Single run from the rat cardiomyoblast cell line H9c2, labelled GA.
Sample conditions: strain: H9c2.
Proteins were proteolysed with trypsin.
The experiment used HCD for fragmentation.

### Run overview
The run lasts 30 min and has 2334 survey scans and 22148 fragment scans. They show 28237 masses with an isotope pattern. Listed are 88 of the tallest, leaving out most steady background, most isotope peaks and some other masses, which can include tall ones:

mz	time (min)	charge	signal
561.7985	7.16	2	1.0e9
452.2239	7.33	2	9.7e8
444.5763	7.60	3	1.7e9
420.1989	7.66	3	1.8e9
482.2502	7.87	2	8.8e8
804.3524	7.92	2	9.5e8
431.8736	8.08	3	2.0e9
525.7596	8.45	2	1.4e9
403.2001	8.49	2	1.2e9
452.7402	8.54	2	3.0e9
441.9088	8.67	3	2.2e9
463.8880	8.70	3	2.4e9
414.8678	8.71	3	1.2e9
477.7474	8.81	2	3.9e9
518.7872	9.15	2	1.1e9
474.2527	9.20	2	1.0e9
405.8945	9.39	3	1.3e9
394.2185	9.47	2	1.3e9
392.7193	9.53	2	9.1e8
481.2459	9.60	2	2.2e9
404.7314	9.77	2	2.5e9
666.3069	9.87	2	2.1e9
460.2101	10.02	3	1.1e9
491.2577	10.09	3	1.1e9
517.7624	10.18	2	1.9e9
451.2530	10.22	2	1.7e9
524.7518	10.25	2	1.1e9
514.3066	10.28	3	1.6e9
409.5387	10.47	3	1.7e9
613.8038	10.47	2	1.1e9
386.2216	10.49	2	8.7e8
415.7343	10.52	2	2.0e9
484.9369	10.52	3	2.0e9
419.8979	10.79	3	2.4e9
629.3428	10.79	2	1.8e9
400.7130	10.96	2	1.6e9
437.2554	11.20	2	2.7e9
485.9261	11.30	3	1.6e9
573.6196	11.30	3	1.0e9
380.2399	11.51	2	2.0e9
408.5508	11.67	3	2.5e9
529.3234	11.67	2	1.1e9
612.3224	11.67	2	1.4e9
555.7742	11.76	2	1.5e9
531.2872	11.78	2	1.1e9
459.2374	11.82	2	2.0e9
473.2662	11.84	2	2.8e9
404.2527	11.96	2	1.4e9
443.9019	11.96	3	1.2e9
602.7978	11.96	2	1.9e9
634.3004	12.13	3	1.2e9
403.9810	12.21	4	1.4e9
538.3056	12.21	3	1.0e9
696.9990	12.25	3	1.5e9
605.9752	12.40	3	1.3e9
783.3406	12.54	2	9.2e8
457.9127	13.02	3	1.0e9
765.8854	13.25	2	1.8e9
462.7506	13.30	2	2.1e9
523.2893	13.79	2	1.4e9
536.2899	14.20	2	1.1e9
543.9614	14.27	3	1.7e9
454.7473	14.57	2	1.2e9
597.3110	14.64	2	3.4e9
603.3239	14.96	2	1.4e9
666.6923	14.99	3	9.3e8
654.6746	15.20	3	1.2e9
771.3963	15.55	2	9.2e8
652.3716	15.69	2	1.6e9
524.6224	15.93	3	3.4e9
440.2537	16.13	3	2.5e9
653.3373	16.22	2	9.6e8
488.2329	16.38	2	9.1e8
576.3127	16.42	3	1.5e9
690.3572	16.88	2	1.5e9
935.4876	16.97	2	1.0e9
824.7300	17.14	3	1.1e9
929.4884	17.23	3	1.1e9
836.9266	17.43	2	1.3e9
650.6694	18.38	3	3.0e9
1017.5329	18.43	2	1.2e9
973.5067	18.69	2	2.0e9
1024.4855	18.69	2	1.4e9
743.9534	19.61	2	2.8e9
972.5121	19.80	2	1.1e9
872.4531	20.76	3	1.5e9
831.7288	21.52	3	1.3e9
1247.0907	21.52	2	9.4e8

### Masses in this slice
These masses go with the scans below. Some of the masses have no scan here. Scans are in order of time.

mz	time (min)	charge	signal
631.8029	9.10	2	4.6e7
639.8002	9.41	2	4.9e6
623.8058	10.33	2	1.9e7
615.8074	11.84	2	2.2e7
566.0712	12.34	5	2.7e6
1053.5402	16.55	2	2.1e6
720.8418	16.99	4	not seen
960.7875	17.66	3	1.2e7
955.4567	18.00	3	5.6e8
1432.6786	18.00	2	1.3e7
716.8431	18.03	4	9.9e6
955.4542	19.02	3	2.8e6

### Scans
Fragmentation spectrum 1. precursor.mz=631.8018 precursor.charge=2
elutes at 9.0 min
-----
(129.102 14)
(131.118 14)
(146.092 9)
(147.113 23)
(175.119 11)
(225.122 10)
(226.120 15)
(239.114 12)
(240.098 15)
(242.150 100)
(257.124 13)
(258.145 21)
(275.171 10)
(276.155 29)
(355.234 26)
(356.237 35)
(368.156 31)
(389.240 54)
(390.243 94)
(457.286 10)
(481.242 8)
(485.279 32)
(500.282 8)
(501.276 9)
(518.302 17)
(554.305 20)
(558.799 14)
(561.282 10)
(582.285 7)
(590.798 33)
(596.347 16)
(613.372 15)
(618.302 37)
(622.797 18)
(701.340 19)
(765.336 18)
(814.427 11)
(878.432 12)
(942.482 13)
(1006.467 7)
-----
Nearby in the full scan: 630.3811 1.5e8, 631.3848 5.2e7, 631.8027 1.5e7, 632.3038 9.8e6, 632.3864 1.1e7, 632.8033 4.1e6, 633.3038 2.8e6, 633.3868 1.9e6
Fragment matches:
* 175.119 = y1
* 561.282 = y5
* 618.302 = y6
* 765.336 = y7
* 878.432 = y8
* 257.124 = b2
* 554.305 = y6-64
* 701.340 = y7-64
* 814.427 = y8-64
* 942.482 = y9-64
* 239.114 = b2-18
* 240.098 = b2-17
* 368.156 = b3-17
* 481.242 = b4-17
* 622.797 = parent-18^2+
* 226.120 = GPA internal
Interpretation: QQQLM(+15.99)GPAM(+15.99)AR, very high, 99%

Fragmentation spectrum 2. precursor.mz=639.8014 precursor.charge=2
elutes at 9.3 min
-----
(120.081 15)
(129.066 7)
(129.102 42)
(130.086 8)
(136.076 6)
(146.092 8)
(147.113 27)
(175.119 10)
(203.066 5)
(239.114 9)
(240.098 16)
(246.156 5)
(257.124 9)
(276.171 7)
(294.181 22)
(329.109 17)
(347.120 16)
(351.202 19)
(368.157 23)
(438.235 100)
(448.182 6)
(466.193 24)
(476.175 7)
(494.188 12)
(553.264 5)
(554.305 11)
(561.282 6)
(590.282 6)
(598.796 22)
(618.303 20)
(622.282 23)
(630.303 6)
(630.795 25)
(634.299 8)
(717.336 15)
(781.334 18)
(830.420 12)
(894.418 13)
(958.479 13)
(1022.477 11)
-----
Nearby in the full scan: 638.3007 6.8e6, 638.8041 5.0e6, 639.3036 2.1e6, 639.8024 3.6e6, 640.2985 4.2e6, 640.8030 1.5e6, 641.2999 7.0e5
Compared with scan 1, the neutral mass is about 16.00 Da heavier. Recurring here: scan 1's b2, y1, y5 and y6. Shifted by that mass: scan 1's y7 to 781.334, y8 to 894.418.
Fragment matches:
* 175.119 = y1
* 246.156 = y2
* 561.282 = y5
* 618.303 = y6
* 781.334 = y7
* 894.418 = y8
* 1022.477 = y9
* 257.124 = b2
* 554.305 = y6-64
* 717.336 = y7-64
* 830.420 = y8-64
* 958.479 = y9-64
* 239.114 = b2-18
* 240.098 = b2-17
* 368.157 = b3-17
* 630.795 = parent-18^2+
Interpretation: QQQLM(+31.99)GPAM(+15.99)AR, moderate, 75% / QQQLM(+31.99)GP(+15.99)AMAR, very low, 10%
The fragments leave the site open.

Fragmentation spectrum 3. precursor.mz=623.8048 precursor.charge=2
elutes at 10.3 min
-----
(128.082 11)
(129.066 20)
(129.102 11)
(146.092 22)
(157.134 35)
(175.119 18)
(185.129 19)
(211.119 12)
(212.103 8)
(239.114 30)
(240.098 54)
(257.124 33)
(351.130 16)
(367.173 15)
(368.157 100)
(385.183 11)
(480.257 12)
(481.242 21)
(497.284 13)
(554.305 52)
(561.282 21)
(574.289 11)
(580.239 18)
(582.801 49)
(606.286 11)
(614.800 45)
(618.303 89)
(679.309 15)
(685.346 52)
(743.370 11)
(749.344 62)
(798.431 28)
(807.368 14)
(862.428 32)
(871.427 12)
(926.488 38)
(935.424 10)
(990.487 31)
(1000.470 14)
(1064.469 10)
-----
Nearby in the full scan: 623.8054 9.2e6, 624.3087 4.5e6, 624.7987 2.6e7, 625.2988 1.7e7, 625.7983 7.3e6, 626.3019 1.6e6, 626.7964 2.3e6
Against scan 1, the neutral mass is about 15.99 Da lighter. Shared peaks include scan 1's b2, y1, y5 and y6. Shifted by that mass: that scan's y7 to 749.344, y8 to 862.428.
Fragment matches:
* 175.119 = y1
* 561.282 = y5
* 618.303 = y6
* 749.344 = y7
* 862.428 = y8
* 990.487 = y9
* 257.124 = b2
* 385.183 = b3
* 497.284 = y5-64
* 554.305 = y6-64
* 685.346 = y7-64
* 798.431 = y8-64
* 926.488 = y9-64
* 239.114 = b2-18
* 240.098 = b2-17
* 367.173 = b3-18
* 368.157 = b3-17
* 480.257 = b4-18
* 481.242 = b4-17
* 614.800 = parent-18^2+
Interpretation: QQQLMGPAM(+15.99)AR, very high, 99%
Probable second peptide in the scan: ALEQQVEEM(+15.99)R [z=2] - b2 185.129, y4 580.239, y5 679.309, y6 807.368, y7 935.424, y8 1064.469

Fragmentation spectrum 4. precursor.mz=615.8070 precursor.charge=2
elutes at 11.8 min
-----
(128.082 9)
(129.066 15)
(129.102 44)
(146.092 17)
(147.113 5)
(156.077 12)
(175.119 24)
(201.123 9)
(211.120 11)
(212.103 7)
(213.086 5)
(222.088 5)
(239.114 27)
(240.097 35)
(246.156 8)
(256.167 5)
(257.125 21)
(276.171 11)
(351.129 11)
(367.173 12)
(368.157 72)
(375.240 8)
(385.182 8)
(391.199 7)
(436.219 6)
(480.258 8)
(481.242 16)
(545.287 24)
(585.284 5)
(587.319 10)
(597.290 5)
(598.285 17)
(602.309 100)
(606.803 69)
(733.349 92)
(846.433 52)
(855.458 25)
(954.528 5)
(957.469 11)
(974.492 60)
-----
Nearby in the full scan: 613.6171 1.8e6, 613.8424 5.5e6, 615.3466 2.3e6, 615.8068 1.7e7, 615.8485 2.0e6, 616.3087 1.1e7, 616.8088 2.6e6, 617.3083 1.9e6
Compared with scan 3, this peptide measures about 16.00 Da lighter. The peaks in common include scan 3's b2, b3 and y1. Moved by the same mass: that scan's y5 to 545.287, y6 to 602.309, y7 to 733.349, y8 to 846.433, y9 to 974.492.
Fragment matches:
* 175.119 = y1
* 246.156 = y2
* 545.287 = y5
* 602.309 = y6
* 733.349 = y7
* 846.433 = y8
* 974.492 = y9
* 257.125 = b2
* 385.182 = b3
* 585.284 = y6-17
* 957.469 = y9-17
* 239.114 = b2-18
* 240.097 = b2-17
* 368.157 = b3-17
* 480.258 = b4-18
* 481.242 = b4-17
* 606.803 = parent-18^2+
Interpretation: QQQLMGPAMAR, very high, 99%

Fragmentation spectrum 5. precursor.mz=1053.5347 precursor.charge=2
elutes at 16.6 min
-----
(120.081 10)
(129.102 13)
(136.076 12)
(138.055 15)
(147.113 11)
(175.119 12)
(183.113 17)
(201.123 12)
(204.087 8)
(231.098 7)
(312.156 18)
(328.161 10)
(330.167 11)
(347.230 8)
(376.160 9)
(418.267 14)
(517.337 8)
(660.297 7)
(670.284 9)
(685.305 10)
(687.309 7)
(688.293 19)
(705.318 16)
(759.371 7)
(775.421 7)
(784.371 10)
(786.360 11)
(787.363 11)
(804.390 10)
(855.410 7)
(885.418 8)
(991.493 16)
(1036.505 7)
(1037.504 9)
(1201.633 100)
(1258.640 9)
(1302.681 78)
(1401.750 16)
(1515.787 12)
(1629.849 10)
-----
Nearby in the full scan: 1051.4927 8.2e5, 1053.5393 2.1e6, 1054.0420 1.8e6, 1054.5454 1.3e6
Fragment matches:
* 147.113 = y1
* 347.230 = y3
* 418.267 = y4
* 517.337 = y5
* 775.421 = y7
* 991.493 = y9
* 1201.633 = y11
* 1302.681 = y12
* 1401.750 = y13
* 1515.787 = y14
* 1629.849 = y15
* 201.123 = b2
* 330.167 = b3
* 705.318 = b6
* 804.390 = b7
* 129.102 = y1-18
* 183.113 = b2-18
* 312.156 = b3-18
* 687.309 = b6-18
* 688.293 = b6-17
* 787.363 = b7-17
* 231.098 = TE internal
* 328.161 = NNV internal
* 376.160 = FNN internal
* 685.305 = PLSEEE internal
* 120.081 = imm. F
Interpretation: VTEFNNVTPLSEEEVASIK, very high, 99%

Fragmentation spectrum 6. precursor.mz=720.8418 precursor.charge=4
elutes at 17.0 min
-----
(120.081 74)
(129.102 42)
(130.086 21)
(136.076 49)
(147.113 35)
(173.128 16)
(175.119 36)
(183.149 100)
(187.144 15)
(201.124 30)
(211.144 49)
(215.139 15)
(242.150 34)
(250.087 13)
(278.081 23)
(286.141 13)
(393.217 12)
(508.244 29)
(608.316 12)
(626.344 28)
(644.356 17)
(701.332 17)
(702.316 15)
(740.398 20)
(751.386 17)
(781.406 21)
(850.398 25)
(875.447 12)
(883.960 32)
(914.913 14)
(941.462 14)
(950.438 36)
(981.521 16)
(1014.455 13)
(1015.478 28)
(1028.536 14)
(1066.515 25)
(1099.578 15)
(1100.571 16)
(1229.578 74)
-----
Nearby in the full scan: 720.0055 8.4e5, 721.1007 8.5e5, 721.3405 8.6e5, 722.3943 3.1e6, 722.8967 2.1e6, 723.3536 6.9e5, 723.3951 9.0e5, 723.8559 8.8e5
Fragment matches:
* 175.119 = y1
* 644.356 = y5
* 781.406 = y6
* 981.521 = y8
* 608.316 = y10^2+
* 751.386 = y13^2+
* 120.081 = imm. F
Interpretation: TGLDSPTGFDSSDVTANSFTVHW(+15.99)VAPR, very low, 30% / TGLDSPTGFDSSDVTANSFTVHWVAP(+15.99)R, very low, 10%
The fragments leave the site open.

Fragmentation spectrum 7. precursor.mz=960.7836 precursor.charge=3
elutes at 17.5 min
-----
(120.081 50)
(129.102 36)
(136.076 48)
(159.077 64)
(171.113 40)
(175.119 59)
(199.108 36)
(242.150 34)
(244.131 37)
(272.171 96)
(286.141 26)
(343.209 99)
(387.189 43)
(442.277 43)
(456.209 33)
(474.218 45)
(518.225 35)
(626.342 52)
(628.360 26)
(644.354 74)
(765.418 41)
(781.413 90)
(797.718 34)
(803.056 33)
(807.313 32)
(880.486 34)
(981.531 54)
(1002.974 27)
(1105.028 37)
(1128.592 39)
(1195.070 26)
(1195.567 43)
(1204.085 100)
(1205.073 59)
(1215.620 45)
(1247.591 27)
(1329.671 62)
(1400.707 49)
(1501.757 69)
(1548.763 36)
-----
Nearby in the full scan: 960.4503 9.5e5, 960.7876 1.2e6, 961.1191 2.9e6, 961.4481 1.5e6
Fragment matches:
* 175.119 = y1
* 272.171 = y2
* 343.209 = y3
* 442.277 = y4
* 644.354 = y5
* 781.413 = y6
* 880.486 = y7
* 981.531 = y8
* 1128.592 = y9
* 1215.620 = y10
* 1329.671 = y11
* 1400.707 = y12
* 1501.757 = y13
* 1002.974 = y18^2+
* 1105.028 = y20^2+
* 1204.085 = y22^2+
* 1247.591 = y23^2+
* 159.077 = b2
* 387.189 = b4
* 474.218 = b5
* 1195.070 = y22-18^2+
* 1195.567 = y22-17^2+
* 456.209 = b5-18
* 171.113 = GL internal
* 199.108 = PT internal
* 286.141 = GLD internal
* 518.225 = PTGFD internal
* 120.081 = imm. F
Interpretation: TGLDSPTGFDSSDVTANSFTVHW(+15.99)VAPR, moderate, 65% / TGLDSPTGFDSSDVTANSFTVH(+15.99)WVAPR, very low, 10%
The fragments leave the site open.

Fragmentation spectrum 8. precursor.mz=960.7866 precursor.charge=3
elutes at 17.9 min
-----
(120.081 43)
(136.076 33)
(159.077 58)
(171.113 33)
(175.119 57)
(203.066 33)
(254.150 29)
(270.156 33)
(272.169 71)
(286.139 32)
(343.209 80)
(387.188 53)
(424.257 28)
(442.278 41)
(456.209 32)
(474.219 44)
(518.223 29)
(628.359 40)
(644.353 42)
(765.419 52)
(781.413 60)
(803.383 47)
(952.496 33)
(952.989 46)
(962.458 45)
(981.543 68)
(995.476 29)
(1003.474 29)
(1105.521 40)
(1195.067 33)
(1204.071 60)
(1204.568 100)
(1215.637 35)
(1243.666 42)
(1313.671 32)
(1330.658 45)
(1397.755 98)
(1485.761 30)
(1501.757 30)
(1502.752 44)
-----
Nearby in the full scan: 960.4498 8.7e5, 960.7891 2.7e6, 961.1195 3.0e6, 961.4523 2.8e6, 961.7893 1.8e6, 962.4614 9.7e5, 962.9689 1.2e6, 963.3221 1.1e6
Fragment matches:
* 175.119 = y1
* 272.169 = y2
* 343.209 = y3
* 442.278 = y4
* 644.353 = y5
* 781.413 = y6
* 1215.637 = y10
* 1501.757 = y13
* 1204.071 = y22^2+
* 159.077 = b2
* 387.188 = b4
* 474.219 = b5
* 1195.067 = y22-18^2+
* 254.150 = b3-18
* 456.209 = b5-18
* 171.113 = GL internal
* 203.066 = DS internal
* 286.139 = GLD internal
* 518.223 = PTGFD internal
* 120.081 = imm. F
* 1204.568 = y22^2+ iso1
* 1502.752 = y13 iso1
Interpretation: TGLDSPTGFDSSDVTANSFTVHW(+15.99)VAPR, very low, 30%

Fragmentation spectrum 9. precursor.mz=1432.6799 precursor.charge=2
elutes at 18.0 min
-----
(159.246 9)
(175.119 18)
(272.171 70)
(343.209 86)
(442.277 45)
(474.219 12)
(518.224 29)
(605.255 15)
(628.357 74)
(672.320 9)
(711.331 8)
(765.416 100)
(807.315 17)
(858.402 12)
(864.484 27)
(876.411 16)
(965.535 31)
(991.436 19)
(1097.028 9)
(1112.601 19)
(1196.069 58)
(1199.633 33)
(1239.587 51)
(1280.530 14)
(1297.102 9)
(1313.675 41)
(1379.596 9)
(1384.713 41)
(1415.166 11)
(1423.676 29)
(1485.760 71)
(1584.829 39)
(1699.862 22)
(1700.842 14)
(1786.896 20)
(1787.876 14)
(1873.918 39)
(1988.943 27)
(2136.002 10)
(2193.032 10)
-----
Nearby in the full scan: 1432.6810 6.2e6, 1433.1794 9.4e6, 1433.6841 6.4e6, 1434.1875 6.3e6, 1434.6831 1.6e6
Fragment matches:
* 175.119 = y1
* 272.171 = y2
* 343.209 = y3
* 442.277 = y4
* 628.357 = y5
* 765.416 = y6
* 864.484 = y7
* 965.535 = y8
* 1112.601 = y9
* 1199.633 = y10
* 1313.675 = y11
* 1384.713 = y12
* 1485.760 = y13
* 1584.829 = y14
* 1699.862 = y15
* 1786.896 = y16
* 1873.918 = y17
* 1988.943 = y18
* 2136.002 = y19
* 2193.032 = y20
* 1097.028 = y20^2+
* 1196.069 = y22^2+
* 1239.587 = y23^2+
* 474.219 = b5
* 672.320 = b7
* 876.411 = b9
* 991.436 = b10
* 1280.530 = b13
* 1379.596 = b14
* 1297.102 = b25^2+
* 711.331 = b8-18
* 858.402 = b9-18
* 1423.676 = parent-18^2+
* 518.224 = PTGFD internal
* 605.255 = PTGFDS internal
Interpretation: TGLDSPTGFDSSDVTANSFTVHWVAPR, very high, 99%

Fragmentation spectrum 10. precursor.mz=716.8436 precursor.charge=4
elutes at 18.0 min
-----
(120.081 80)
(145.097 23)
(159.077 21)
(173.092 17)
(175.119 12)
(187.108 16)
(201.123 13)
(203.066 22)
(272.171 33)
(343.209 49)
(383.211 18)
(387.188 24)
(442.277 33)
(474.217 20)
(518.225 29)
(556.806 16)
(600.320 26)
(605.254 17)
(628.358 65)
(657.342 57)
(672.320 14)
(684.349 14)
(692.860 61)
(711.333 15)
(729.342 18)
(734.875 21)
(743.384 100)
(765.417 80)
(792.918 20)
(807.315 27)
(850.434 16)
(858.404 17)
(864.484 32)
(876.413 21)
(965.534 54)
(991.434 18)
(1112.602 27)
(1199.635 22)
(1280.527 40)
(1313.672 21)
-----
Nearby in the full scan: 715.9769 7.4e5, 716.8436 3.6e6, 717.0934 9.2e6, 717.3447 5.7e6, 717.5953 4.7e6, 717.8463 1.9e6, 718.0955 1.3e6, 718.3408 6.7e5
The same neutral mass as scan 9, at another charge and at about the same time. Recurring here: that scan's y4, y5, y6, y7, y8, y9, y10 and y11.
Fragment matches:
* 175.119 = y1
* 272.171 = y2
* 343.209 = y3
* 442.277 = y4
* 628.358 = y5
* 765.417 = y6
* 383.211 = y6^2+
* 864.484 = y7
* 965.534 = y8
* 1112.602 = y9
* 556.806 = y9^2+
* 1199.635 = y10
* 600.320 = y10^2+
* 1313.672 = y11
* 657.342 = y11^2+
* 692.860 = y12^2+
* 743.384 = y13^2+
* 792.918 = y14^2+
* 850.434 = y15^2+
* 159.077 = b2
* 387.188 = b4
* 474.217 = b5
* 672.320 = b7
* 729.342 = b8
* 876.413 = b9
* 991.434 = b10
* 1280.527 = b13
* 684.349 = y12-17^2+
* 734.875 = y13-17^2+
* 711.333 = b8-18
* 858.404 = b9-18
* 145.097 = TA-28 internal
* 173.092 = TA internal
* 201.123 = VT internal
* 203.066 = DS internal
* 518.225 = PTGFD internal
* 605.254 = PTGFDS internal
* 120.081 = imm. F
Interpretation: TGLDSPTGFDSSDVTANSFTVHWVAPR, very high, 99%

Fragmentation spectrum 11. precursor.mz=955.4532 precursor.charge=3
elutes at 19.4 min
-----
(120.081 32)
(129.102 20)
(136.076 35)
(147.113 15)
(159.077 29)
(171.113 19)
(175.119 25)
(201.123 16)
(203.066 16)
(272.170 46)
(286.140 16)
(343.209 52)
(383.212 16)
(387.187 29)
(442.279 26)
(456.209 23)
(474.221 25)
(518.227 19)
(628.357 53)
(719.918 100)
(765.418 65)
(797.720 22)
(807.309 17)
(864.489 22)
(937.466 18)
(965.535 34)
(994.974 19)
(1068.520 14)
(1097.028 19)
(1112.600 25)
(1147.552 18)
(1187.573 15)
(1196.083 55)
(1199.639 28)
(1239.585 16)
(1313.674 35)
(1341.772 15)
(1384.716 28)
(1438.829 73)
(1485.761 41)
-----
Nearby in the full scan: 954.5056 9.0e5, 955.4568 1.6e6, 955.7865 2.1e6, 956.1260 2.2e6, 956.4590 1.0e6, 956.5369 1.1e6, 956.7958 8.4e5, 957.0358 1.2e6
Same neutral mass as scan 9, in a different charge state. Shared peaks include that scan's y9, y10, y11, y12, y13, y20^2+, y22^2+ and y23^2+.
Fragment matches:
* 175.119 = y1
* 272.170 = y2
* 343.209 = y3
* 442.279 = y4
* 628.357 = y5
* 765.418 = y6
* 383.212 = y6^2+
* 864.489 = y7
* 965.535 = y8
* 1112.600 = y9
* 1199.639 = y10
* 1313.674 = y11
* 1384.716 = y12
* 1485.761 = y13
* 937.466 = y17^2+
* 994.974 = y18^2+
* 1068.520 = y19^2+
* 1097.028 = y20^2+
* 1147.552 = y21^2+
* 1196.083 = y22^2+
* 1239.585 = y23^2+
* 159.077 = b2
* 387.187 = b4
* 474.221 = b5
* 1187.573 = y22-17^2+
* 456.209 = b5-18
* 171.113 = GL internal
* 201.123 = VT internal
* 203.066 = DS internal
* 286.140 = GLD internal
* 518.227 = PTGFD internal
* 120.081 = imm. F
Interpretation: TGLDSPTGFDSSDVTANSFTVHWVAPR, very high, 99%

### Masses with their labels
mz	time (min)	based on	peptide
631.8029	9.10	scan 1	QQQLM(+15.99)GPAM(+15.99)AR
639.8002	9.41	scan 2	QQQLM(+31.99)GPAM(+15.99)AR (site uncertain)
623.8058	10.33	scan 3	QQQLMGPAM(+15.99)AR
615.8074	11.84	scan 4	QQQLMGPAMAR
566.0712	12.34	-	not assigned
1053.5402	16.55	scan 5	VTEFNNVTPLSEEEVASIK
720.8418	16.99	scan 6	TGLDSPTGFDSSDVTANSFTVHW(+15.99)VAPR (only a guess)
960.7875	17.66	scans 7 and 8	TGLDSPTGFDSSDVTANSFTVHW(+15.99)VAPR (uncertain)
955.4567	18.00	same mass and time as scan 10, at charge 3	TGLDSPTGFDSSDVTANSFTVHWVAPR
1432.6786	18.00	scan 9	TGLDSPTGFDSSDVTANSFTVHWVAPR
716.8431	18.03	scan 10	TGLDSPTGFDSSDVTANSFTVHWVAPR
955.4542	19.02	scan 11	TGLDSPTGFDSSDVTANSFTVHWVAPR